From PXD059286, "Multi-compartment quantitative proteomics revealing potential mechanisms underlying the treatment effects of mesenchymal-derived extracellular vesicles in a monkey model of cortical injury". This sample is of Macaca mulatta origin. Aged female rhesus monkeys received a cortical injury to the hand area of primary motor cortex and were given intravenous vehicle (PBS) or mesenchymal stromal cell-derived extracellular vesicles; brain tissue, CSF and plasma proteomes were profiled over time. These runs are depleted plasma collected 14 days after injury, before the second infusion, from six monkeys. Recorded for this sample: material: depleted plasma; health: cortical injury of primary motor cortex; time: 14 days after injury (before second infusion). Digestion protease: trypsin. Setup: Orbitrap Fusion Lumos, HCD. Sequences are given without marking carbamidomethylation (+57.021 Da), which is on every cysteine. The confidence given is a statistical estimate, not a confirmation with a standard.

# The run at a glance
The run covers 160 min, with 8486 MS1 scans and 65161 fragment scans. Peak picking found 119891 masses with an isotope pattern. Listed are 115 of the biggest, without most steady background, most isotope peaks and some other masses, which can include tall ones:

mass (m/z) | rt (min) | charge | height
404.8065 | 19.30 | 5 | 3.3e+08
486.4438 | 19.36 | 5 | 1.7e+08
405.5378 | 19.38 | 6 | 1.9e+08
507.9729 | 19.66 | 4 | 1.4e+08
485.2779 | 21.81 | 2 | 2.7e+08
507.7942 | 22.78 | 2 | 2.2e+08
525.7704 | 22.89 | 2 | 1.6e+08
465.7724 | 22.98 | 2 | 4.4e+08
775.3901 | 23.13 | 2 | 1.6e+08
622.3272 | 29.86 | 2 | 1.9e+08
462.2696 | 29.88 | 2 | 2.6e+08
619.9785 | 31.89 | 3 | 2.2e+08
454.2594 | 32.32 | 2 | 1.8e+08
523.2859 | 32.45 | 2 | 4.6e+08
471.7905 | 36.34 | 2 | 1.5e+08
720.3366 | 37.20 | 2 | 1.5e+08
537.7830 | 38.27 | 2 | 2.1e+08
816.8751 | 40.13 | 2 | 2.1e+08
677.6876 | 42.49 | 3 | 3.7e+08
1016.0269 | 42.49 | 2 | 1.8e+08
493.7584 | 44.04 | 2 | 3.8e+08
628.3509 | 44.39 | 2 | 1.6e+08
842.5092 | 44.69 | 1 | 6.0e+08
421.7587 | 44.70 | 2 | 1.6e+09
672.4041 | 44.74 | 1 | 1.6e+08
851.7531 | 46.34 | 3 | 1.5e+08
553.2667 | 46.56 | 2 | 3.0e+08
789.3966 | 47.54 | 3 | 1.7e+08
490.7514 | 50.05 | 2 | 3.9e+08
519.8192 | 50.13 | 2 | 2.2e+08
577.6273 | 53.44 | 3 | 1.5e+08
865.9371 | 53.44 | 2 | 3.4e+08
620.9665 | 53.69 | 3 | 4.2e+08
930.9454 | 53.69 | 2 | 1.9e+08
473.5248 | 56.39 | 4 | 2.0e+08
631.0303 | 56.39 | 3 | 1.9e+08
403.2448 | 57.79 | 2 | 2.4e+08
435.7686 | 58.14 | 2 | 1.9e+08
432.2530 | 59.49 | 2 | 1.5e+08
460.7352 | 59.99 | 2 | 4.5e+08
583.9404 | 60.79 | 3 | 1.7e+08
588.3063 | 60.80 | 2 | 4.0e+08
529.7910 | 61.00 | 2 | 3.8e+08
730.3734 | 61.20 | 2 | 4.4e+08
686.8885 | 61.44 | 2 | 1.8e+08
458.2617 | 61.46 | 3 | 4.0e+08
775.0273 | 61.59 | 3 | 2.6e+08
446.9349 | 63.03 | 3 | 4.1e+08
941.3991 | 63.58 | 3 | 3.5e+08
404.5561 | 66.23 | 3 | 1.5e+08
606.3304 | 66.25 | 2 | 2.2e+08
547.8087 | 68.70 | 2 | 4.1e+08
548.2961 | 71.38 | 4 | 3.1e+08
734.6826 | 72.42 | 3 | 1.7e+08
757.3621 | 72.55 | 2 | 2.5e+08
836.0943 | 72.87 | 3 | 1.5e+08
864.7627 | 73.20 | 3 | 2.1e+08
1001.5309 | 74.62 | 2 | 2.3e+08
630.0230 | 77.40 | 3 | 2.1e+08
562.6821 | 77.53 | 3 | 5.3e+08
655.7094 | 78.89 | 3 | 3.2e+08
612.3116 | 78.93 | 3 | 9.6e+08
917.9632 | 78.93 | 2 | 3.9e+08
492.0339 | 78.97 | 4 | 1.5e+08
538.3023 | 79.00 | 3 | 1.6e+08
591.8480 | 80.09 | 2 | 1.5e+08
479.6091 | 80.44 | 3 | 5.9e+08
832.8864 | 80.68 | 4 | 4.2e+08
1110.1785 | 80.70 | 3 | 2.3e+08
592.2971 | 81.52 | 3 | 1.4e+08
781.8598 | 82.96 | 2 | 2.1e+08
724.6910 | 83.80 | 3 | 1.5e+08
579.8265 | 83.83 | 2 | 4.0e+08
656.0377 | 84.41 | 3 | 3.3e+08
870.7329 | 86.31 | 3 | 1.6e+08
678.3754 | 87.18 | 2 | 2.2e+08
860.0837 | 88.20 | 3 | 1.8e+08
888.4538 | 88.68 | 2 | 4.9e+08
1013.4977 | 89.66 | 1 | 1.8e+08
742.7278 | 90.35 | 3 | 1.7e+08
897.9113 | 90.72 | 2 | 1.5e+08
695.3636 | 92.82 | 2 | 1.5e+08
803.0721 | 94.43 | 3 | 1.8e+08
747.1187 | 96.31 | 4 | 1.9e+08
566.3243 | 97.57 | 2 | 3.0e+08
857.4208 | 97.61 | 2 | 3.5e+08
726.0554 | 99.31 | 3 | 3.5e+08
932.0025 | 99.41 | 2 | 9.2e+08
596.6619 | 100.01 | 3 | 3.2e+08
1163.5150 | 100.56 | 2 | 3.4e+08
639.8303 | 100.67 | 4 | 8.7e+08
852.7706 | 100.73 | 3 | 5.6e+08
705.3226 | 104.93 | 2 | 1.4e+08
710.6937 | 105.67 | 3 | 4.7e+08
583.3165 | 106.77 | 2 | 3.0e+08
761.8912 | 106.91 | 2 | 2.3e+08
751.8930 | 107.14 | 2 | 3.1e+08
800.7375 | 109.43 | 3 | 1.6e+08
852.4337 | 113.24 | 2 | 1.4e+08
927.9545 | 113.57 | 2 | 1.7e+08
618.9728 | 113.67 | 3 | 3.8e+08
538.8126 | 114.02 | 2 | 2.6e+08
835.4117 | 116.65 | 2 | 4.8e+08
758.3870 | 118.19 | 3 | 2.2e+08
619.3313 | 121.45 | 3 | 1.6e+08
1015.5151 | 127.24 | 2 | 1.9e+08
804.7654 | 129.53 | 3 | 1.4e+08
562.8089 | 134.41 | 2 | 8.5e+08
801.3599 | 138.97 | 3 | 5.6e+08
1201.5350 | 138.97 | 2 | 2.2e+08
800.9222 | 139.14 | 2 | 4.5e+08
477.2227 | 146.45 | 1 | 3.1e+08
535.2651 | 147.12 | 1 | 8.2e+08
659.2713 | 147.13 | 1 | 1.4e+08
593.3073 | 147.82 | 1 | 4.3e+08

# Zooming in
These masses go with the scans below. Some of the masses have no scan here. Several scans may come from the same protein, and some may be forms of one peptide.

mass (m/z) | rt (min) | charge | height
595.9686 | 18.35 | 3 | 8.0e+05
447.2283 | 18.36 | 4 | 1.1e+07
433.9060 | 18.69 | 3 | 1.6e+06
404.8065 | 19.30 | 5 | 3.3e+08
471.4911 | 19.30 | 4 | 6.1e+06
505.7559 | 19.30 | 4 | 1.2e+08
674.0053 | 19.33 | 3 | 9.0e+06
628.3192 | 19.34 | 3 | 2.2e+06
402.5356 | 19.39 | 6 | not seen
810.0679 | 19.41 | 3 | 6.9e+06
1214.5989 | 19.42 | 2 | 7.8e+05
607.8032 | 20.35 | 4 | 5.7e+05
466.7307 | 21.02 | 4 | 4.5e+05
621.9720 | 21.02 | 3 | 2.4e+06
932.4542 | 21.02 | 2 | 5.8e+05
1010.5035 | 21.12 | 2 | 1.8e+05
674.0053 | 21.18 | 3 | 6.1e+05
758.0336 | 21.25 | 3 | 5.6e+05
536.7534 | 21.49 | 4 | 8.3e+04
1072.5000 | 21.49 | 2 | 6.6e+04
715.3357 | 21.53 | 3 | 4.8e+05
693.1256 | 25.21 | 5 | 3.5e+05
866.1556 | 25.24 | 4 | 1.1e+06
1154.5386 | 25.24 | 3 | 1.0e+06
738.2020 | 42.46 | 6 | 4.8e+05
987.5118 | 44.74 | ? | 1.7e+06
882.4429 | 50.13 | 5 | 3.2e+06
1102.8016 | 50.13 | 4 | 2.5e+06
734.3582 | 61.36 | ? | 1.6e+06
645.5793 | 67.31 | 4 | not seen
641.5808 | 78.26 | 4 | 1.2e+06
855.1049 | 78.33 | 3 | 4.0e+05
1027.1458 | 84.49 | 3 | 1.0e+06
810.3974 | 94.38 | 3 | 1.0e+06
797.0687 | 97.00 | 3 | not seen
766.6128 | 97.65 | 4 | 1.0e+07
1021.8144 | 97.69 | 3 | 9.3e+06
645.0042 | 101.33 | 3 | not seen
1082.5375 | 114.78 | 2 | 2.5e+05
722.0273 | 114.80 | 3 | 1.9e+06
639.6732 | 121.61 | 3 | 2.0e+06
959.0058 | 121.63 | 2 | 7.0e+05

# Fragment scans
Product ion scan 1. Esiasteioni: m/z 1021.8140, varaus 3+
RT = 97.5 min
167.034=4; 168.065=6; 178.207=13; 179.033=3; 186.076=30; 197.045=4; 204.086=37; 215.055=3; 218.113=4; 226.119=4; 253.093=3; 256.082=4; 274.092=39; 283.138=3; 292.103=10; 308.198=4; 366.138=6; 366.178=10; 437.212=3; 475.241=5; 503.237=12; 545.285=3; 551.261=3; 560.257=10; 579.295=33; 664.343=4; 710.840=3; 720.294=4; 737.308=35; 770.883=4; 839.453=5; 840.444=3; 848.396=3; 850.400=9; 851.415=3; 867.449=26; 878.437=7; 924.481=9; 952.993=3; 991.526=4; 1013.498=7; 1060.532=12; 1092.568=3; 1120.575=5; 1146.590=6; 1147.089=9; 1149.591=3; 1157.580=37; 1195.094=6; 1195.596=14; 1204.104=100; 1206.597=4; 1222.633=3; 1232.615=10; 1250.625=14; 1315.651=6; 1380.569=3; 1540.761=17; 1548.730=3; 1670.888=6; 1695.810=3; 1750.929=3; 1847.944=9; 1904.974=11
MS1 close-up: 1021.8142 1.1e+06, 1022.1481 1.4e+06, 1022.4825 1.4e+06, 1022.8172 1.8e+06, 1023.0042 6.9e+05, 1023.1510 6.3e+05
Likeliest peptide: DHLHGPPLPQGTPPLLPMSCSR with O-linked sugar of composition HexNAc1Hex1NeuAc1 (+656.228 Da); the site is not settled
Reliability: 90%
From: Histidine-rich glycoprotein (EGK_11809, G7MJ28)
Labelled peaks:
HexNAc-2H2O 168.065
HexNAc-H2O 186.076
HexNAc 204.086
int PQ 226.119
b2 253.093
NeuAc-H2O 274.092
int PQG 283.138
NeuAc 292.103
int PPL 308.198
HexHexNAc 366.138
b3 366.178
a4 475.241
b4 503.237
b5 560.257
y10^2 579.295
y6 737.308
y14^2 770.883
a8 839.453
y7 850.400
b8 867.449
y17^2 924.481
y18^2 952.993
y9 1060.532
b10 1092.568
y21^2 1146.590
y21^2 iso1 1147.089
b11 1149.591
y10 1157.580
Y0^2 1204.104
a12 1222.633
b12-H2O 1232.615
b12 1250.625
y12 1315.651
y14 1540.761
b16 1670.888
y17 1847.944
y18 1904.974

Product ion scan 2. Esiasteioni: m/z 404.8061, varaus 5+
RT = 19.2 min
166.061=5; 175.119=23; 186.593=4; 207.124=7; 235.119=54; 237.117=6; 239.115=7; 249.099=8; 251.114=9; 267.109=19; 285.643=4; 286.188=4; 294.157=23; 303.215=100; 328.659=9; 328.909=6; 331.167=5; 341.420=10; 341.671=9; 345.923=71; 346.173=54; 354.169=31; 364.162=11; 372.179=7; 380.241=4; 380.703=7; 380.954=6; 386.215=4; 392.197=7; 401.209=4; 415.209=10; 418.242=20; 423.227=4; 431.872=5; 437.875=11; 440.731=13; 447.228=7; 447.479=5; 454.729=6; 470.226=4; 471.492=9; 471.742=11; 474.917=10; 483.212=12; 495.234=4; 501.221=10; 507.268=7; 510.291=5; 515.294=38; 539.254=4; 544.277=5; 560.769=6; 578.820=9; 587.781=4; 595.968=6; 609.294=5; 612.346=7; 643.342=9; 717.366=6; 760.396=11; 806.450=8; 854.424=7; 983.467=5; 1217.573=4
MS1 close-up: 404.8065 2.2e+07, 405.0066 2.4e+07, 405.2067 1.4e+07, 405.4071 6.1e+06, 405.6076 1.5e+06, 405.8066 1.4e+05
Likeliest peptide: HPHEPHEHGRPPPPDKR
Reliability: 99%
From: Histidine-rich glycoprotein (EGK_11809, G7MJ28)
Labelled peaks:
y1 175.119
b3^2 186.593
a2 207.124
b2 235.119
int HE-CO 239.115
int HE-H2O 249.099
b4^2 251.114
int HE 267.109
y2-NH3 286.188
y2 303.215
b3-H2O 354.169
int PHE 364.162
b3 372.179
y10^3 386.215
y3 418.242
b11^3 437.875
b12^3 470.226
y12^3 474.917
b4-H2O 483.212
b4 501.221
y13^3 507.268
y9^2 510.291
y4 515.294
y10^2 578.820
y15^3 595.968
y5 612.346
y11^2 643.342
y13^2 760.396
y7 806.450

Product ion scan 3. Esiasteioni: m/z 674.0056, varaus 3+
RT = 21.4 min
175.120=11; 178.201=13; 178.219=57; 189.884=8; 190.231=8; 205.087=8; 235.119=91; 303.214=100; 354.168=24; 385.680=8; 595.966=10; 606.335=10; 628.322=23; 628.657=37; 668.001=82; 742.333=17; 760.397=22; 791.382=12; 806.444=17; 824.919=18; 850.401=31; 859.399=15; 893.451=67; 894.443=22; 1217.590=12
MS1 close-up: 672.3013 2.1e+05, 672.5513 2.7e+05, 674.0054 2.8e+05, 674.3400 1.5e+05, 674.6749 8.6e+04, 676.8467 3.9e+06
Same neutral mass as scan 2, in a different charge state, but 2 min later. The peaks in common include scan 2's b2, y1, y2, y7, y13^2 and y15^3.
Likeliest peptide: HPHEPHEHGRPPPPDKR
Reliability: 90%
From: Histidine-rich glycoprotein (EGK_11809, G7MJ28)
Labelled peaks:
y1 175.120
b2 235.119
y2 303.214
b3-H2O 354.168
y15^3 595.966
y16^3 628.322
y16^3 iso1 628.657
parent-H2O^3 668.001
y13^2 760.397
y7 806.444
y14^2 824.919
b15-H2O^2 850.401
b15^2 859.399
y15^2 893.451

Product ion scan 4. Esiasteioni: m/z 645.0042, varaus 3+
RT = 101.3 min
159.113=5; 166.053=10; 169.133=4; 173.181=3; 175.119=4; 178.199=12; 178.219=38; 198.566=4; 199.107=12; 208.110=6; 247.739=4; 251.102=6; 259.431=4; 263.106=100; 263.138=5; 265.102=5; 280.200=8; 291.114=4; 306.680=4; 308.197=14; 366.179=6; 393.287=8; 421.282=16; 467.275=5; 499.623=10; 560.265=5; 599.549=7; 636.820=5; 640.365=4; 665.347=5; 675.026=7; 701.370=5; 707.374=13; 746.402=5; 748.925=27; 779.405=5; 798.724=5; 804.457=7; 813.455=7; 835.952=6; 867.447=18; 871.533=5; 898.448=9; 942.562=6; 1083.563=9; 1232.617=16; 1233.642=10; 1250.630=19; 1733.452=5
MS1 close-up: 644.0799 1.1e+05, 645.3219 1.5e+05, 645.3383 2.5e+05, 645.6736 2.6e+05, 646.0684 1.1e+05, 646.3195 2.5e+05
Likeliest peptide: DHLHGPPLPQGTPPLLPM[+15.9949]
Reliability: 90%
From: Histidine-rich glycoprotein (EGK_11809, G7MJ28)
Labelled peaks:
y1 166.053
y2-CH4SO 199.107
y2 263.106
int PPL 308.197
b3 366.179
int PPLL 421.282
b5 560.265
b13-H2O^2 665.347
b15^2 779.405
b16^2 835.952
b8 867.447
b12-H2O 1232.617
b12 1250.630

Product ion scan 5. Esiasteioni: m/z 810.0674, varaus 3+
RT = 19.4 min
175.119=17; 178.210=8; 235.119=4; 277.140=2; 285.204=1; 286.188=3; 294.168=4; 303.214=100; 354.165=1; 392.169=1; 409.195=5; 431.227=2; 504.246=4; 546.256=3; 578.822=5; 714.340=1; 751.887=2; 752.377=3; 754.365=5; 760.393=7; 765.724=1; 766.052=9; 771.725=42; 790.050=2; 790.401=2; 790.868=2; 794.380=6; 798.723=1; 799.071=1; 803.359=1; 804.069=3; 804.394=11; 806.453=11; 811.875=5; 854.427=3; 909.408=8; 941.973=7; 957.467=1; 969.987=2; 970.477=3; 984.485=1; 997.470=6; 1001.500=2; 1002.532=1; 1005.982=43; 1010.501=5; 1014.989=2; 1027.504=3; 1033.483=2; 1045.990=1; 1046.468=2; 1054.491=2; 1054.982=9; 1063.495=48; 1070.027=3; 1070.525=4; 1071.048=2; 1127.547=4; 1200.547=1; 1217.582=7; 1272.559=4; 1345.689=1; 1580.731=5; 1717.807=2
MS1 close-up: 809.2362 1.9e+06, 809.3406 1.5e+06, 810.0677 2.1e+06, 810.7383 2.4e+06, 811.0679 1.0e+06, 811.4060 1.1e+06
Against scan 3, this peptide measures about 408.19 Da heavier. The peaks in common include scan 3's y1, y2, y7 and y13^2. Moved by the same mass, divided by the ion's charge: that scan's b15^2 to 1063.495 (b18^2 here).
Likeliest peptide: DHRHPHEPHEHGRPPPPDKR
Reliability: 90%
From: Histidine-rich glycoprotein (EGK_11809, G7MJ28)
Labelled peaks:
y1 175.119
int HP 235.119
y2-H2O 285.204
y2-NH3 286.188
int HR 294.168
y2 303.214
b3-NH3 392.169
b3 409.195
int HRH 431.227
int PPPPD 504.246
b4 546.256
y10^2 578.822
int PHEHGR 714.340
y13-NH3^2 751.887
y13^2 760.393
y19^3 771.725
b13-NH3^2 803.359
parent-H2O^3 804.069
parent-NH3^3 804.394
y7 806.453
b13^2 811.875
b7 909.408
y16^2 941.973
b16^2 957.467
b17-NH3^2 997.470
y17-H2O^2 1001.500
b17^2 1005.982
y17^2 1010.501
b18-H2O^2 1054.491
b18-NH3^2 1054.982
b18^2 1063.495
b19^2 1127.547
b10 1272.559

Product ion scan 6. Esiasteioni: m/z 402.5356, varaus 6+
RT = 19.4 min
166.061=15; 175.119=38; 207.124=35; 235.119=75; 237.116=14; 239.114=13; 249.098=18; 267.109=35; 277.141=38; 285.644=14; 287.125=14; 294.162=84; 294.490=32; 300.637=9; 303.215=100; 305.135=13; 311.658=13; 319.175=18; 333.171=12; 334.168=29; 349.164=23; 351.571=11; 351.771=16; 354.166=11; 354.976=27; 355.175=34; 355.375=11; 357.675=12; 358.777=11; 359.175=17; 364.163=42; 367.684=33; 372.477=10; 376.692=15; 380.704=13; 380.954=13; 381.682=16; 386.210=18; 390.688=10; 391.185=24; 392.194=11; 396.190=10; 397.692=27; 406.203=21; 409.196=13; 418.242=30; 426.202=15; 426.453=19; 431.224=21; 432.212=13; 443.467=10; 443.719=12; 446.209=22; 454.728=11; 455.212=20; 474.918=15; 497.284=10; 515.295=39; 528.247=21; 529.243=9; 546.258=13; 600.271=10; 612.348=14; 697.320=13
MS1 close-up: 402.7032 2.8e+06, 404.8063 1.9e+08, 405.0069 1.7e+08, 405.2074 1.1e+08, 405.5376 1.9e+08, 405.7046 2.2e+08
Likeliest peptide: no peptide assigned

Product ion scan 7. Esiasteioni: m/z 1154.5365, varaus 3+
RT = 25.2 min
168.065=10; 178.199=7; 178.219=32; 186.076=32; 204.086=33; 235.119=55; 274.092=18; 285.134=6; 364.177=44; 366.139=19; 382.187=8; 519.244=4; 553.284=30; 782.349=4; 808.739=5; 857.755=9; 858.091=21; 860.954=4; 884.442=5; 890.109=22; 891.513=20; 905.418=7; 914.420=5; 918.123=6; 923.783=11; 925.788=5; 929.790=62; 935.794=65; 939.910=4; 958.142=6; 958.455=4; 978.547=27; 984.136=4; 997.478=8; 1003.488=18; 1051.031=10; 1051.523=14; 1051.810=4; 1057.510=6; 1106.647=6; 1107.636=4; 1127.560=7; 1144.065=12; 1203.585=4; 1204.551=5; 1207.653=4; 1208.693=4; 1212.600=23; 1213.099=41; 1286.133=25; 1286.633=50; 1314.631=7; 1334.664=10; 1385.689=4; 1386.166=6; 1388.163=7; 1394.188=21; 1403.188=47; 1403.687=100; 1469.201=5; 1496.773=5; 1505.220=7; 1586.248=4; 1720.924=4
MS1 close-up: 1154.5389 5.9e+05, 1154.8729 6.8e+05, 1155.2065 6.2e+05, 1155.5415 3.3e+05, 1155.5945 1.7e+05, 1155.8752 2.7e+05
Likeliest peptide: HPFHWGGHEHSSTTTKSPLKPHGSR plus O-linked sugar of composition HexNAc1Hex1NeuAc1 (+656.228 Da), site not determined
Reliability: 90%
From: Histidine-rich glycoprotein (EGK_11809, G7MJ28)
Labelled peaks:
HexNAc-2H2O 168.065
HexNAc-H2O 186.076
HexNAc 204.086
b2 235.119
NeuAc-H2O 274.092
int FH 285.134
b3-H2O 364.177
HexHexNAc 366.139
b3 382.187
b4 519.244
y5 553.284
y22^3 808.739
y23^3 857.755
y23^3 iso1 858.091
y16^2 860.954
y24^3 890.109
y8 891.513
b16-H2O^2 905.418
b16^2 914.420
Y0^3 935.794
y9 978.547
Y1^3 1003.488
y20^2 1051.031
y10 1106.647
y21^2 1144.065
y22-H2O^2 1203.585
y22^2 1212.600
y22^2 iso1 1213.099
y23^2 1286.133
y23^2 iso1 1286.633
y24^2 1334.664
Y0^2 1403.188
Y0^2 iso1 1403.687
y16 1720.924

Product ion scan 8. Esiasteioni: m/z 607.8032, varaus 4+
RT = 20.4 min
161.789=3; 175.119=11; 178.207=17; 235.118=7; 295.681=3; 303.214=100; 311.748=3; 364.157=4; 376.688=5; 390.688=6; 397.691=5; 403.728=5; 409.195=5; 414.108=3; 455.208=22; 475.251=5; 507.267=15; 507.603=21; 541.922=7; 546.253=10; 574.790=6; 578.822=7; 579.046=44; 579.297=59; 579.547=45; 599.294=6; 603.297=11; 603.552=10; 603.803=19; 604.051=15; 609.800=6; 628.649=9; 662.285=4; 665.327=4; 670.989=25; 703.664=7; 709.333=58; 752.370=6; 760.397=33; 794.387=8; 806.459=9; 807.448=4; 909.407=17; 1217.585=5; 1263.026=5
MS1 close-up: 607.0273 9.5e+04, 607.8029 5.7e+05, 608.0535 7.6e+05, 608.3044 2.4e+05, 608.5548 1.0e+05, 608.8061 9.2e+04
The same neutral mass as scan 5, at another charge. The peaks in common include scan 5's b3, b4, b7, y1, y2, y7, y10^2 and y13^2.
Likeliest peptide: DHRHPHEPHEHGRPPPPDKR
Reliability: 90%
From: Histidine-rich glycoprotein (EGK_11809, G7MJ28)
Labelled peaks:
y1 175.119
int HP 235.118
y2 303.214
b6^2 390.688
y7^2 403.728
b3 409.195
b7^2 455.208
y13^3 507.267
y13^3 iso1 507.603
b4 546.253
y10^2 578.822
y19^4 579.046
y19^4 iso1 579.297
y19^4 iso2 579.547
parent-H2O^4 603.297
parent-H2O^4 iso1 603.552
parent-H2O^4 iso2 603.803
parent-H2O^4 iso3 604.051
b17^3 670.989
b18^3 709.333
y13^2 760.397
y7 806.459
b7 909.407

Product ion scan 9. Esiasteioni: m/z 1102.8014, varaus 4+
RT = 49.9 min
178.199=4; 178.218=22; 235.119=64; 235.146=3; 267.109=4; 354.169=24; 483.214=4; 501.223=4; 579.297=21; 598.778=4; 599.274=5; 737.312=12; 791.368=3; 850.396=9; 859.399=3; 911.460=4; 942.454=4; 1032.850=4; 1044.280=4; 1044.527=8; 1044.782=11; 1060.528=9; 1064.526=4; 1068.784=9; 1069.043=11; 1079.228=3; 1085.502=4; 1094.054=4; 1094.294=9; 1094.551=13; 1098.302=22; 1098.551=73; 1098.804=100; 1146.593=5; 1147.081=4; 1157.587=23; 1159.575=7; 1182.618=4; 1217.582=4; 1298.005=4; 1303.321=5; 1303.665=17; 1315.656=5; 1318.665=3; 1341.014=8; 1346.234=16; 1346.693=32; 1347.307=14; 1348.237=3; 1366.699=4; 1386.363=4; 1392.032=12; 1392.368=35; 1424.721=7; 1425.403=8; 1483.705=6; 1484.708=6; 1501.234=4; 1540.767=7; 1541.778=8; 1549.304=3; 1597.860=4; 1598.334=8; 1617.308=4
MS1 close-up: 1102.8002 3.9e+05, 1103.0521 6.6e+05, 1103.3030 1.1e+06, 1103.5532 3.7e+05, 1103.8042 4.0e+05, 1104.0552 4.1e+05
Relative to scan 3, this peptide measures about 2388.18 Da heavier. Shared peaks include that scan's b2 and b15^2. Shifted by that mass, divided by the ion's charge: scan 3's y15^3 to 1392.032 (y37^3 here).
Likeliest peptide: HPHEPHEHGRPPPPDKRDHLHGPPLPQGTPPLLPMSCSR
Reliability: 90%
From: Histidine-rich glycoprotein (EGK_11809, G7MJ28)
Labelled peaks:
b2 235.119
int HE 267.109
b3-H2O 354.169
b4-H2O 483.214
b4 501.223
y10^2 579.297
b10-H2O^2 598.778
b10-NH3^2 599.274
y6 737.312
y7 850.396
b15^2 859.399
y37^4 1044.280
y37^4 iso1 1044.527
y37^4 iso2 1044.782
y9 1060.528
parent-H2O^4 1098.302
parent-NH3^4 1098.551
parent-NH3^4 iso1 1098.804
y21^2 1146.593
y10 1157.587
y35^3 1303.321
y35^3 iso1 1303.665
y12 1315.656
y37^3 1392.032
y37^3 iso1 1392.368
y14 1540.767
y14 iso1 1541.778
y28^2 1549.304
b29-H2O^2 1617.308

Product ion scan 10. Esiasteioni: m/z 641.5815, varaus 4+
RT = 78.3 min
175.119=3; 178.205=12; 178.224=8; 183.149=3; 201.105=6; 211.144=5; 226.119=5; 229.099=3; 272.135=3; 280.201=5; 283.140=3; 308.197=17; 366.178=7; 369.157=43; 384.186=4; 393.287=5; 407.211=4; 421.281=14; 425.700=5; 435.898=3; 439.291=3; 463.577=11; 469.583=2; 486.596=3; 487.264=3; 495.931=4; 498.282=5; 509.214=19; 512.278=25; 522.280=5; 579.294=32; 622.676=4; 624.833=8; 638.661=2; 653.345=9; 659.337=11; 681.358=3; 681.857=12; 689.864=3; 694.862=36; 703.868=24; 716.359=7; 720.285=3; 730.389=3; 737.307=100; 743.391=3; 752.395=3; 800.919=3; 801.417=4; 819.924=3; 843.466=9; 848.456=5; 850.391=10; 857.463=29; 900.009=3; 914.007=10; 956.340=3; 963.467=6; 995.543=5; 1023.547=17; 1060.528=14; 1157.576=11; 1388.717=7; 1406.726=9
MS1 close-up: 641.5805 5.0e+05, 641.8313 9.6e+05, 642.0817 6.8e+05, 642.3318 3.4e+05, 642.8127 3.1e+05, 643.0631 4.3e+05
Relative to scan 9, the neutral mass is about 1844.88 Da lighter. Recurring here: scan 9's y6, y7, y9, y10 and y10^2.
Likeliest peptide: RDHLHGPPLPQGTPPLLPMSCSR
Reliability: 99%
From: Histidine-rich glycoprotein (EGK_11809, G7MJ28)
Labelled peaks:
y1 175.119
int PL-CO 183.149
int PM-CO 201.105
int PL 211.144
int PQ 226.119
int PM 229.099
b2 272.135
int PQG 283.140
int PPL 308.197
int DHL 366.178
y6^2 369.157
int PQGT 384.186
b7^2 407.211
int PPLL 421.281
y7^2 425.700
b12^3 435.898
b13^3 469.583
y4 509.214
b9^2 512.278
b4 522.280
y10^2 579.294
b11^2 624.833
b12^2 653.345
b5 659.337
b13-H2O^2 694.862
b13^2 703.868
b6 716.359
y6-NH3 720.285
y6 737.307
b14-H2O^2 743.391
b14^2 752.395
b15^2 800.919
b15^2 iso1 801.417
b16-H2O^2 848.456
y7 850.391
b16^2 857.463
b17^2 914.007
y8 963.467
b9 1023.547
y9 1060.528
y10 1157.576
b13-H2O 1388.717
b13 1406.726

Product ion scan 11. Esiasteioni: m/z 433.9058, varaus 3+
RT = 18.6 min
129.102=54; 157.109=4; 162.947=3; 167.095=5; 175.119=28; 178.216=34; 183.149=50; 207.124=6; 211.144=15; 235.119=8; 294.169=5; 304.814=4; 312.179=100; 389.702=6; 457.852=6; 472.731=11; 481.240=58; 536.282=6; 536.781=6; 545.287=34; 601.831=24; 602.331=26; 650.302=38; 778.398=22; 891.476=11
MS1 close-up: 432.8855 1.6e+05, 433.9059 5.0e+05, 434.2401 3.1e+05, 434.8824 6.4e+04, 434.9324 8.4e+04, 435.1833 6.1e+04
Likeliest peptide: PLKPHGSRDHR
Reliability: 99%
From: Histidine-rich glycoprotein (EGK_11809, G7MJ28)
Labelled peaks:
y1-H2O 157.109
y1 175.119
a2 183.149
int PH-CO 207.124
b2 211.144
int PH 235.119
y2-H2O 294.169
y2 312.179
y8-NH3^2 472.731
y8^2 481.240
y9-H2O^2 536.282
y9-H2O^2 iso1 536.781
y9^2 545.287
y10^2 601.831
y10^2 iso1 602.331
int PHGSRD 650.302

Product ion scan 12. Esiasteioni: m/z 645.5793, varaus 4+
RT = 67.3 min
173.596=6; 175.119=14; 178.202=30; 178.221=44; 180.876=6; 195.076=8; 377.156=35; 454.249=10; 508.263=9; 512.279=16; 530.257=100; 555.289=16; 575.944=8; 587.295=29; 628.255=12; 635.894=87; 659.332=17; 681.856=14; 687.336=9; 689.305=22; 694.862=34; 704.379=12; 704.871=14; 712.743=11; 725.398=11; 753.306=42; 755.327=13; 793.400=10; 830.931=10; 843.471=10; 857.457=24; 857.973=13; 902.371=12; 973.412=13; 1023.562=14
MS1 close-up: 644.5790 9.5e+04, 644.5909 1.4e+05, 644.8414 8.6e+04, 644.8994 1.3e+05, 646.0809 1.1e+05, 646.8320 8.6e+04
Compared with scan 10, this peptide measures about 15.99 Da heavier. Recurring here: that scan's b5, b9, b9^2, b16^2 and y1. Shifted by that mass, divided by the ion's charge: scan 10's y6 to 753.306, y6^2 to 377.156, y10^2 to 587.295.
Likeliest peptide: RDHLHGPPLPQGTPPLLPM[+15.9949]SCSR
Reliability: 90%
From: Histidine-rich glycoprotein (EGK_11809, G7MJ28)
Labelled peaks:
y1 175.119
y6^2 377.156
b9^2 512.279
y9-NH3^2 530.257
y10^2 587.295
b5 659.332
y6-CH4SO 689.305
b13-H2O^2 694.862
y6 753.306
b16^2 857.457
b9 1023.562

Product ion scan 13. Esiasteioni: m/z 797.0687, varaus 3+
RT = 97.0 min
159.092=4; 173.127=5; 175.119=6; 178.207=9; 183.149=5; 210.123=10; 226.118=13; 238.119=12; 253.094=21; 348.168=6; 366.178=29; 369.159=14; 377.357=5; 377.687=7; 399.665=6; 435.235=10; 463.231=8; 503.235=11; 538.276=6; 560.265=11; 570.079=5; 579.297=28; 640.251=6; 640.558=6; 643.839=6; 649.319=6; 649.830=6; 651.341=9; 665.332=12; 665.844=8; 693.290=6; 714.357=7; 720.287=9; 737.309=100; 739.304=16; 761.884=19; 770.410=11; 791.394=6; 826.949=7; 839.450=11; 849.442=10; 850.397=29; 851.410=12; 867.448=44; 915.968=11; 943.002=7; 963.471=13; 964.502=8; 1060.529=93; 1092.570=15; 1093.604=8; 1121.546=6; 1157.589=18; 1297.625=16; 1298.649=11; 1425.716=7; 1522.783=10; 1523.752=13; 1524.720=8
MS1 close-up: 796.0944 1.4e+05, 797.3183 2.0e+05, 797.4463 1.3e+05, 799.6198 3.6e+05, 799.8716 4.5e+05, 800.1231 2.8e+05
Relative to scan 10, the neutral mass is about 174.11 Da lighter. Recurring here: scan 10's y1, y6, y6^2, y7, y8, y9, y10 and y10^2. Moved by the same mass, divided by the ion's charge: scan 10's b14^2 to 665.332 (b13^2 here), b16^2 to 770.410 (b15^2 here), b17^2 to 826.949 (b16^2 here).
Likeliest peptide: DHLHGPPLPQGT[-18.0106]PPLLPMSCSR
Reliability: 85%
From: Histidine-rich glycoprotein (EGK_11809, G7MJ28)
Labelled peaks:
y1 175.119
int PQ 226.118
int GT[-18.0106]P 238.119
b2 253.094
b3-H2O 348.168
b3 366.178
y6^2 369.159
b7^2 377.687
int PQGT[-18.0106]P 463.231
b4 503.235
b10-NH3^2 538.276
b5 560.265
y10^2 579.297
y5 640.251
y12^2 649.319
b13^2 665.332
y6-NH3 720.287
y6 737.309
y14^2 761.884
b15^2 770.410
parent-NH3^3 791.394
b16^2 826.949
a8 839.450
b8-H2O 849.442
y7 850.397
b8 867.448
y8 963.471
b9 964.502
y9 1060.529
b10 1092.570
y10 1157.589
y12 1297.625
y13 1425.716
b15-NH3 1522.783

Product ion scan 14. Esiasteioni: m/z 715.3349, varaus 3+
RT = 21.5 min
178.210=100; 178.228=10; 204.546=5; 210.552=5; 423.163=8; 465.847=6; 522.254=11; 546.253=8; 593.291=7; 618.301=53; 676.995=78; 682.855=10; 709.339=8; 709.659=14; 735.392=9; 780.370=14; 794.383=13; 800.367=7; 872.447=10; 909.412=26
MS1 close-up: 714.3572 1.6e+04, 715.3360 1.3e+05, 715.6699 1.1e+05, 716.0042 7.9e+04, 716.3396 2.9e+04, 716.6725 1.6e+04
Compared with scan 5, this peptide measures about 284.20 Da lighter. The peaks in common include that scan's b4 and b7. Shifted by that mass, divided by the ion's charge: that scan's y7 to 522.254 (y5 here), y13^2 to 618.301 (y11^2 here), y19^3 to 676.995 (y17^3 here).
Likeliest peptide: DHRHPHEPHEHGRPPPPD
Reliability: 90%
From: Histidine-rich glycoprotein (EGK_11809, G7MJ28)
Labelled peaks:
y5 522.254
b4 546.253
y11^2 618.301
y17^3 676.995
parent-H2O^3 709.339
parent-NH3^3 709.659
y7 735.392
b6 780.370
y8 872.447
b7 909.412

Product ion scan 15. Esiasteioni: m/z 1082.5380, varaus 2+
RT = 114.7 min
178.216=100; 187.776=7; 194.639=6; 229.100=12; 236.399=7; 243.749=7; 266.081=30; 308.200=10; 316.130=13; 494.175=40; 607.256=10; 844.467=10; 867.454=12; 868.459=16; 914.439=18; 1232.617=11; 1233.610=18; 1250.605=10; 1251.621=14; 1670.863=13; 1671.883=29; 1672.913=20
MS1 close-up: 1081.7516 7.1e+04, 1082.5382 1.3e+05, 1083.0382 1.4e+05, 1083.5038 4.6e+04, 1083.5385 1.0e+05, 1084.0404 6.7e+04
Compared with scan 4, this peptide measures about 231.07 Da heavier. Shared peaks include that scan's b8 and b12. Shifted by that mass: that scan's y2 to 494.175 (y4 here).
Likeliest peptide: DHLHGPPLPQGTPPLLPMSC
Reliability: 90%
From: Histidine-rich glycoprotein (EGK_11809, G7MJ28)
Labelled peaks:
y2 266.081
int PMS 316.130
y4 494.175
y5 607.256
b8 867.454
y8 914.439
b12-H2O 1232.617
b12-NH3 1233.610
b12 1250.605

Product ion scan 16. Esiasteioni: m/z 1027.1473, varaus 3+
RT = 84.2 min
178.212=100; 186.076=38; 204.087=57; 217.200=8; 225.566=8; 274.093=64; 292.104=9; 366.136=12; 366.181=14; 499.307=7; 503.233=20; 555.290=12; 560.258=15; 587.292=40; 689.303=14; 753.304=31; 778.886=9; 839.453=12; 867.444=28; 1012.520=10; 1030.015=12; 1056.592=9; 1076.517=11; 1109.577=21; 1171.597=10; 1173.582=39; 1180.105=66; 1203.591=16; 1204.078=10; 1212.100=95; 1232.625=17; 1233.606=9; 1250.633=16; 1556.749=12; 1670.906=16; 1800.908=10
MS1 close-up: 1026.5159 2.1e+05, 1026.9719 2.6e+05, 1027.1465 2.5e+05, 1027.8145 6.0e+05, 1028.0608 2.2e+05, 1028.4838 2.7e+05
Likeliest peptide: unidentified

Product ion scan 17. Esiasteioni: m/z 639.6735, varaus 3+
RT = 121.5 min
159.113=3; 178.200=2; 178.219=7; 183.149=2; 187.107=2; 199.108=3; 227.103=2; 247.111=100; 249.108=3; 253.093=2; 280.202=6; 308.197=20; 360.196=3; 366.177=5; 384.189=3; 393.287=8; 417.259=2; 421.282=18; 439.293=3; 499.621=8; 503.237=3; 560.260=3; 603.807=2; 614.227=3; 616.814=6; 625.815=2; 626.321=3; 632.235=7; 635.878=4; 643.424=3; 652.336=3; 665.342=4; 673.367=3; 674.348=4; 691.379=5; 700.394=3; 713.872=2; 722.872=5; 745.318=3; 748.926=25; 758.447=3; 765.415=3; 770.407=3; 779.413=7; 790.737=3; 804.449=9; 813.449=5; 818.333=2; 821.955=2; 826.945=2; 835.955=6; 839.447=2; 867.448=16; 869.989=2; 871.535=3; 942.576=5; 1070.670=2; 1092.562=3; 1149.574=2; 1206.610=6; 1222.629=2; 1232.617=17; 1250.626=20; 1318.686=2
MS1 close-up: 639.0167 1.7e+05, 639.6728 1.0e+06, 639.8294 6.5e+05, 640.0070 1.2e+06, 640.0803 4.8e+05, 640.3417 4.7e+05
Compared with scan 4, this peptide measures about 15.99 Da lighter. The peaks in common include scan 4's b3, b5, b8, b12, b15^2 and b16^2. Shifted by that mass: that scan's y2 to 247.111.
Likeliest peptide: DHLHGPPLPQGTPPLLPM
Reliability: 99%
From: Histidine-rich glycoprotein (EGK_11809, G7MJ28)
Labelled peaks:
int TP 199.108
y2 247.111
b2 253.093
int PPL 308.197
y3 360.196
b3 366.177
int PQGT 384.189
int PPLL 421.282
b4 503.237
b5 560.260
b12-H2O^2 616.814
b12^2 625.815
b12^2 iso1 626.321
b13-H2O^2 665.342
b13^2 674.348
b14-H2O^2 713.872
b14^2 722.872
b15-H2O^2 770.407
b15^2 779.413
b16-H2O^2 826.945
b16^2 835.955
a8 839.447
b8 867.448
b10 1092.562
b11 1149.574
a12 1222.629
b12-H2O 1232.617
b12 1250.626

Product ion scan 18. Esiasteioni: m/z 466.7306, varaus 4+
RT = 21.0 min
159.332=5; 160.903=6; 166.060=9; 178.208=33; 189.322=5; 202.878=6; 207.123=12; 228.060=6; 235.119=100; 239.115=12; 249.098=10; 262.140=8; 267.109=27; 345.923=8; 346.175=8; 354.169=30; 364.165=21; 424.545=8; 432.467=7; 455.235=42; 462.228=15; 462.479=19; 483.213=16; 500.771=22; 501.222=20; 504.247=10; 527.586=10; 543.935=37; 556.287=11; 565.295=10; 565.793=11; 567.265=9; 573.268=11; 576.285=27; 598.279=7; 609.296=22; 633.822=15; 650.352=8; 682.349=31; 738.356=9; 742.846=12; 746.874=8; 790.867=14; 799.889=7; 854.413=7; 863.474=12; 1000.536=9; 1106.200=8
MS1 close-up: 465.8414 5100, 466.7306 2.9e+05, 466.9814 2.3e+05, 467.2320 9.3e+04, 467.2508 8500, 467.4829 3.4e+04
Against scan 2, the neutral mass is about 156.10 Da lighter. Recurring here: that scan's b2 and b4. Moved by the same mass, divided by the ion's charge: that scan's y3 to 262.140 (y2 here), y7 to 650.352 (y6 here), y10^2 to 500.771 (y9^2 here), y11^2 to 565.295 (y10^2 here), y13^2 to 682.349 (y12^2 here).
Likeliest peptide: HPHEPHEHGRPPPPDK
Reliability: 99%
From: Histidine-rich glycoprotein (EGK_11809, G7MJ28)
Labelled peaks:
a2 207.123
b2 235.119
int HE-CO 239.115
int HE-H2O 249.098
y2 262.140
int HE 267.109
b3-H2O 354.169
int PHE 364.165
y15^4 432.467
y12^3 455.235
parent-H2O^4 462.228
parent-NH3^4 462.479
b4-H2O 483.213
y9^2 500.771
b4 501.222
int PPPPD 504.247
y14^3 543.935
y10-H2O^2 556.287
y10^2 565.295
y10^2 iso1 565.793
b15^3 573.268
y15^3 576.285
b5 598.279
y11^2 633.822
y6 650.352
y12^2 682.349
y13-NH3^2 738.356
y13^2 746.874
y8 863.474
y9 1000.536

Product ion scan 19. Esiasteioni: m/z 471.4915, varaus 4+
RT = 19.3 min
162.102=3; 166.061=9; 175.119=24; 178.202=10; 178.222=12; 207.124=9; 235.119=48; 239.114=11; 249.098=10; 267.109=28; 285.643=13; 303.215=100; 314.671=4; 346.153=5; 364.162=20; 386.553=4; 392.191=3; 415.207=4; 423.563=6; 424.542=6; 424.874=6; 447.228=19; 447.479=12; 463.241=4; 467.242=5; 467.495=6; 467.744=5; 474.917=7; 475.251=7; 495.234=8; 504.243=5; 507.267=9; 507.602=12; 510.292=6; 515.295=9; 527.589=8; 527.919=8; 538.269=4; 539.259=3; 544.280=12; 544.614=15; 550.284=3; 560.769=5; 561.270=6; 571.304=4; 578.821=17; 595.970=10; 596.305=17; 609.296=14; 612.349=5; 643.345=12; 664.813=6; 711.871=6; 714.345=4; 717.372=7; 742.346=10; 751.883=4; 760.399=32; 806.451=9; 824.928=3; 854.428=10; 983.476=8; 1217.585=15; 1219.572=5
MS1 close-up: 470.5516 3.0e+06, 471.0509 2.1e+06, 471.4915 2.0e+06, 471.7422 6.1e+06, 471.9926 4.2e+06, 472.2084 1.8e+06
Compared with scan 2, the neutral mass is about 137.06 Da lighter. The two peak together, so the shorter may have broken off the longer in the ion source. Shared peaks include that scan's y7, y9^2, y10^2, y11^2, y12^3, y13^2, y13^3 and y15^3. Moved by the same mass, divided by the ion's charge: scan 2's b3 to 235.119 (b2 here), b4 to 364.162 (b3 here), b11^3 to 392.191 (b10^3 here), b12^3 to 424.542 (b11^3 here).
Likeliest peptide: PHEPHEHGRPPPPDKR
Reliability: 99%
From: Histidine-rich glycoprotein (EGK_11809, G7MJ28)
Labelled peaks:
y1 175.119
a2 207.124
b2 235.119
int HE-CO 239.114
int HE-H2O 249.098
int HE 267.109
y2 303.215
b3-H2O 346.153
b3 364.162
b10^3 392.191
b11^3 424.542
b11^3 iso1 424.874
y15^4 447.228
y15^4 iso1 447.479
parent-NH3^4 467.242
parent-NH3^4 iso1 467.495
parent-NH3^4 iso2 467.744
y12^3 474.917
y12^3 iso1 475.251
int PPPPD 504.243
y13^3 507.267
y13^3 iso1 507.602
y9^2 510.292
y4 515.295
b14^3 527.589
b14^3 iso1 527.919
b9^2 539.259
y14^3 550.284
y10^2 578.821
y15^3 595.970
y15^3 iso1 596.305
y5 612.349
y11^2 643.345
y12^2 711.871
int PHEHGR 714.345
y13-NH3^2 751.883
y13^2 760.399
y7 806.451
y14^2 824.928

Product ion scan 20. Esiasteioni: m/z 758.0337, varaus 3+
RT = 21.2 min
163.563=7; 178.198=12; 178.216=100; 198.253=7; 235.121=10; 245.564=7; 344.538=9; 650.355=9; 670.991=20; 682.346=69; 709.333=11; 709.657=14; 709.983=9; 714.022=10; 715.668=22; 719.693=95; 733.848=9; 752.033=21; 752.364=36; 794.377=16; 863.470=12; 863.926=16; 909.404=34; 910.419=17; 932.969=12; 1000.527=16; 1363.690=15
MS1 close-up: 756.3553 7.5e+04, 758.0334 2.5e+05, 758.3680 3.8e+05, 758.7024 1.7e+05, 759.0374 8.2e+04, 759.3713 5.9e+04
Relative to scan 14, the neutral mass is about 128.10 Da heavier. Shared peaks include that scan's b7. Moved by the same mass, divided by the ion's charge: scan 14's y5 to 650.355 (y6 here), y7 to 863.470 (y8 here), y8 to 1000.527 (y9 here), y11^2 to 682.346 (y12^2 here), y17^3 to 719.693 (y18^3 here).
Likeliest peptide: DHRHPHEPHEHGRPPPPDK
Reliability: 90%
From: Histidine-rich glycoprotein (EGK_11809, G7MJ28)
Labelled peaks:
y6 650.355
y12^2 682.346
y18^3 719.693
parent-H2O^3 752.033
parent-NH3^3 752.364
y8 863.470
y15^2 863.926
b7 909.404
y9 1000.527
y12 1363.690

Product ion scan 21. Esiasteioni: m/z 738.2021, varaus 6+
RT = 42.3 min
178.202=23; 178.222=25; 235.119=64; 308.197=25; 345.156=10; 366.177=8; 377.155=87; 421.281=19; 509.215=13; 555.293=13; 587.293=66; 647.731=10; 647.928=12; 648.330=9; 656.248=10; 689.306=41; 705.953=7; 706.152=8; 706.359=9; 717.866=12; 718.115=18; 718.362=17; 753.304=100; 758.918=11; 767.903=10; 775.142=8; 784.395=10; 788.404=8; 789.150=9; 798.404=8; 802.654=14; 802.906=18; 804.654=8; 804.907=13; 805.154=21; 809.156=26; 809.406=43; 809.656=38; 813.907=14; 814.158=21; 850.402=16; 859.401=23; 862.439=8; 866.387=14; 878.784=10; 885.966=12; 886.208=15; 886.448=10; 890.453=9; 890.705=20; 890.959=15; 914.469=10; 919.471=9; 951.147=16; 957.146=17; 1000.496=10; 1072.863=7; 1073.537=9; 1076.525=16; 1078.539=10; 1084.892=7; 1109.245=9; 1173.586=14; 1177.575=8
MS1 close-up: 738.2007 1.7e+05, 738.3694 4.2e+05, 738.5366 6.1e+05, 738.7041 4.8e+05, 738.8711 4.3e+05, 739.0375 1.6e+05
Against scan 9, this peptide measures about 15.99 Da heavier. Shared peaks include scan 9's b2 and b15^2. Moved by the same mass, divided by the ion's charge: scan 9's y6 to 753.304, y7 to 866.387, y9 to 1076.525, y10 to 1173.586, y10^2 to 587.293.
Likeliest peptide: HPHEPHEHGRPPPPDKRDHLHGPPLPQGTPPLLPM[+15.9949]SCSR
Reliability: 60%
From: Histidine-rich glycoprotein (EGK_11809, G7MJ28), if the peptide is right
Labelled peaks:
b2 235.119
int PPL 308.197
y6-CH4SO^2 345.156
int DHL 366.177
y6^2 377.155
int PPLL 421.281
y4 509.215
y10-CH4SO^2 555.293
y10^2 587.293
y5 656.248
y6-CH4SO 689.306
y6 753.304
b15-H2O^2 850.402
b15^2 859.401
y7 866.387
y9 1076.525
y10 1173.586

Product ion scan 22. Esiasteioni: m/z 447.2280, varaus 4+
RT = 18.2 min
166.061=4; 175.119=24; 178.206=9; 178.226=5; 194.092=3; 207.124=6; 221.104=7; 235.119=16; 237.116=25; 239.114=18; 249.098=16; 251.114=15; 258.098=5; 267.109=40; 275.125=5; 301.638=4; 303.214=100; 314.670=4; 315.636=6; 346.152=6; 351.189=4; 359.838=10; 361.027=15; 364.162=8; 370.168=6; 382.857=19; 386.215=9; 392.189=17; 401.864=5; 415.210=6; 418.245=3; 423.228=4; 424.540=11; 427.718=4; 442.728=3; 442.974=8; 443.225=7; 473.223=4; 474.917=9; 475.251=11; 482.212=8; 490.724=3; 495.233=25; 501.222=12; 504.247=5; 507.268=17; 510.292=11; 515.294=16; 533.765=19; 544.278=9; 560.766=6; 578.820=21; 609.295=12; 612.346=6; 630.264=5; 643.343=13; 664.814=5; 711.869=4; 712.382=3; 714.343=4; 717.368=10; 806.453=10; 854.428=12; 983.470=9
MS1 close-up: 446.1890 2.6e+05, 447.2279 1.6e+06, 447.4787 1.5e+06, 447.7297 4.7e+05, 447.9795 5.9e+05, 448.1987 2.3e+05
Against scan 19, the neutral mass is about 97.05 Da lighter. Recurring here: scan 19's y5, y7, y9^2, y10^2, y11^2, y12^2, y12^3 and y13^3. Moved by the same mass, divided by the ion's charge: that scan's b3 to 267.109 (b2 here), b9^2 to 490.724 (b8^2 here), b10^3 to 359.838 (b9^3 here), b11^3 to 392.189 (b10^3 here), b14^3 to 495.233 (b13^3 here).
Likeliest peptide: HEPHEHGRPPPPDKR
Reliability: 99%
From: Histidine-rich glycoprotein (EGK_11809, G7MJ28)
Labelled peaks:
y1 175.119
int PH-CO 207.124
int PH 235.119
a2 239.114
b2-H2O 249.098
b4^2 251.114
b2 267.109
y2 303.214
b5^2 315.636
b3-H2O 346.152
int HGR 351.189
b9^3 359.838
b3 364.162
y10^3 386.215
b10^3 392.189
y3 418.245
b11^3 424.540
parent-H2O^4 442.728
parent-NH3^4 442.974
parent-NH3^4 iso1 443.225
a4 473.223
y12^3 474.917
y12^3 iso1 475.251
b8-NH3^2 482.212
b8^2 490.724
b13^3 495.233
b4 501.222
int PPPPD 504.247
y13^3 507.268
y9^2 510.292
y4 515.294
y10^2 578.820
y5 612.346
b5 630.264
y11^2 643.343
y12^2 711.869
int PHEHGR 714.343
y7 806.453

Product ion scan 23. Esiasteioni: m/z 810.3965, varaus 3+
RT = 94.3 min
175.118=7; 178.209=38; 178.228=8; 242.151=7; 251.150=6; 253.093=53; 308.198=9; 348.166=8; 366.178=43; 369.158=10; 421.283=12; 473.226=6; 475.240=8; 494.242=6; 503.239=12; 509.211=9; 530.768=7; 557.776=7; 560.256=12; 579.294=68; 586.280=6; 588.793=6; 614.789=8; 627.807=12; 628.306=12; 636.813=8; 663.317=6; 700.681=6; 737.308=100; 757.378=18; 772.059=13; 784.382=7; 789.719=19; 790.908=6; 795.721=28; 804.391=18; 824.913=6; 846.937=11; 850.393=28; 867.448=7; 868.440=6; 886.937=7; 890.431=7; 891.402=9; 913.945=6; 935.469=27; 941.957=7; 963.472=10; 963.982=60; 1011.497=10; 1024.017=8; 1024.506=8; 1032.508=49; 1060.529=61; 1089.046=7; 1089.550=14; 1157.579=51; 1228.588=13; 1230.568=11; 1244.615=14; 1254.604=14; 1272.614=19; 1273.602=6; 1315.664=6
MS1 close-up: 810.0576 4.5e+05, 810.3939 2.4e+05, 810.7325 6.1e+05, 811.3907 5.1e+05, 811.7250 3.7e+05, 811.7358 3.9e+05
Likeliest peptide: unassigned

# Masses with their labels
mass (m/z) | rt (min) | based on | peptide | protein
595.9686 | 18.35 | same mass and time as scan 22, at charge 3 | HEPHEHGRPPPPDKR | Histidine-rich glycoprotein (G7MJ28)
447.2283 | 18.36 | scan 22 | HEPHEHGRPPPPDKR | Histidine-rich glycoprotein (G7MJ28)
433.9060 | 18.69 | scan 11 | PLKPHGSRDHR | Histidine-rich glycoprotein (G7MJ28)
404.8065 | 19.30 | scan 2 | HPHEPHEHGRPPPPDKR | Histidine-rich glycoprotein (G7MJ28)
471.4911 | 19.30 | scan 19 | PHEPHEHGRPPPPDKR | Histidine-rich glycoprotein (G7MJ28)
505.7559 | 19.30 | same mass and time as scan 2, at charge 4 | HPHEPHEHGRPPPPDKR | Histidine-rich glycoprotein (G7MJ28)
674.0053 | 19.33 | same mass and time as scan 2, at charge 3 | HPHEPHEHGRPPPPDKR | Histidine-rich glycoprotein (G7MJ28)
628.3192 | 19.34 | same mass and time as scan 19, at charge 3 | PHEPHEHGRPPPPDKR | Histidine-rich glycoprotein (G7MJ28)
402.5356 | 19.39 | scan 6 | unlabelled | -
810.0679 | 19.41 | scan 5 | DHRHPHEPHEHGRPPPPDKR | Histidine-rich glycoprotein (G7MJ28)
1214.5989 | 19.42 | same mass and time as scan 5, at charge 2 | DHRHPHEPHEHGRPPPPDKR | Histidine-rich glycoprotein (G7MJ28)
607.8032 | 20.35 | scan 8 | DHRHPHEPHEHGRPPPPDKR | Histidine-rich glycoprotein (G7MJ28)
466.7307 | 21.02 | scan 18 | HPHEPHEHGRPPPPDK | Histidine-rich glycoprotein (G7MJ28)
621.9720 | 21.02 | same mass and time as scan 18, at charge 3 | HPHEPHEHGRPPPPDK | Histidine-rich glycoprotein (G7MJ28)
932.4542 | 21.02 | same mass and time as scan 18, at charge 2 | HPHEPHEHGRPPPPDK | Histidine-rich glycoprotein (G7MJ28)
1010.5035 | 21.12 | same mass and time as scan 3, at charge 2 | HPHEPHEHGRPPPPDKR | Histidine-rich glycoprotein (G7MJ28)
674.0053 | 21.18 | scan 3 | HPHEPHEHGRPPPPDKR | Histidine-rich glycoprotein (G7MJ28)
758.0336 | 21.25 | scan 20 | DHRHPHEPHEHGRPPPPDK | Histidine-rich glycoprotein (G7MJ28)
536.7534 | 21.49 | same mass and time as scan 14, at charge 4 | DHRHPHEPHEHGRPPPPD | Histidine-rich glycoprotein (G7MJ28)
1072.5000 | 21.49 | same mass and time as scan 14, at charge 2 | DHRHPHEPHEHGRPPPPD | Histidine-rich glycoprotein (G7MJ28)
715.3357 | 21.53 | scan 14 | DHRHPHEPHEHGRPPPPD | Histidine-rich glycoprotein (G7MJ28)
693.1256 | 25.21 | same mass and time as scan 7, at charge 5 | HPFHWGGHEHSSTTTKSPLKPHGSR + O-linked sugar of composition HexNAc1Hex1NeuAc1 (+656.228 Da) (site open) | Histidine-rich glycoprotein (G7MJ28)
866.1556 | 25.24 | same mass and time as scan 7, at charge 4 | HPFHWGGHEHSSTTTKSPLKPHGSR plus O-linked sugar of composition HexNAc1Hex1NeuAc1 (+656.228 Da), site not determined | Histidine-rich glycoprotein (G7MJ28)
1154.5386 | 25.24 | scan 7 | HPFHWGGHEHSSTTTKSPLKPHGSR and O-linked sugar of composition HexNAc1Hex1NeuAc1 (+656.228 Da), position not fixed by the fragments | Histidine-rich glycoprotein (G7MJ28)
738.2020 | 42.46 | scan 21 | HPHEPHEHGRPPPPDKRDHLHGPPLPQGTPPLLPM[+15.9949]SCSR (uncertain) | Histidine-rich glycoprotein (G7MJ28), if the peptide is right
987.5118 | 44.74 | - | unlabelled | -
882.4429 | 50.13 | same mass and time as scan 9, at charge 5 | HPHEPHEHGRPPPPDKRDHLHGPPLPQGTPPLLPMSCSR | Histidine-rich glycoprotein (G7MJ28)
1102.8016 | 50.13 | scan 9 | HPHEPHEHGRPPPPDKRDHLHGPPLPQGTPPLLPMSCSR | Histidine-rich glycoprotein (G7MJ28)
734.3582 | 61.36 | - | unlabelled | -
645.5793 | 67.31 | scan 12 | RDHLHGPPLPQGTPPLLPM[+15.9949]SCSR | Histidine-rich glycoprotein (G7MJ28)
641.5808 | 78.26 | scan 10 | RDHLHGPPLPQGTPPLLPMSCSR | Histidine-rich glycoprotein (G7MJ28)
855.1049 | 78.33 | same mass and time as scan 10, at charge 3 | RDHLHGPPLPQGTPPLLPMSCSR | Histidine-rich glycoprotein (G7MJ28)
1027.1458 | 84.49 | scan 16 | unlabelled | -
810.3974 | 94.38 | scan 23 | unlabelled | -
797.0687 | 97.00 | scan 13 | DHLHGPPLPQGT[-18.0106]PPLLPMSCSR | Histidine-rich glycoprotein (G7MJ28)
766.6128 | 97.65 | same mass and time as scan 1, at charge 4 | DHLHGPPLPQGTPPLLPMSCSR and O-linked sugar of composition HexNAc1Hex1NeuAc1 (+656.228 Da), position not fixed by the fragments | Histidine-rich glycoprotein (G7MJ28)
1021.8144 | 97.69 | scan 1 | DHLHGPPLPQGTPPLLPMSCSR + O-linked sugar of composition HexNAc1Hex1NeuAc1 (+656.228 Da) (site open) | Histidine-rich glycoprotein (G7MJ28)
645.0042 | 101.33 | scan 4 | DHLHGPPLPQGTPPLLPM[+15.9949] | Histidine-rich glycoprotein (G7MJ28)
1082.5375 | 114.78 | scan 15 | DHLHGPPLPQGTPPLLPMSC | Histidine-rich glycoprotein (G7MJ28)
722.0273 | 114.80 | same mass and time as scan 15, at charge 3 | DHLHGPPLPQGTPPLLPMSC | Histidine-rich glycoprotein (G7MJ28)
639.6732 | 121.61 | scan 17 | DHLHGPPLPQGTPPLLPM | Histidine-rich glycoprotein (G7MJ28)
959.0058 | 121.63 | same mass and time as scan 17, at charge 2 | DHLHGPPLPQGTPPLLPM | Histidine-rich glycoprotein (G7MJ28)

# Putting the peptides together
- Scans 1, 2, 3, 4, 5, 7, 8, 9, 10, 11, 12, 13, 14, 15, 17, 18, 19, 20 and 22: 14 peptides of Histidine-rich glycoprotein (EGK_11809, G7MJ28). These scans cover residues 261-327 of its 520 residues. Scan 21 may belong here too.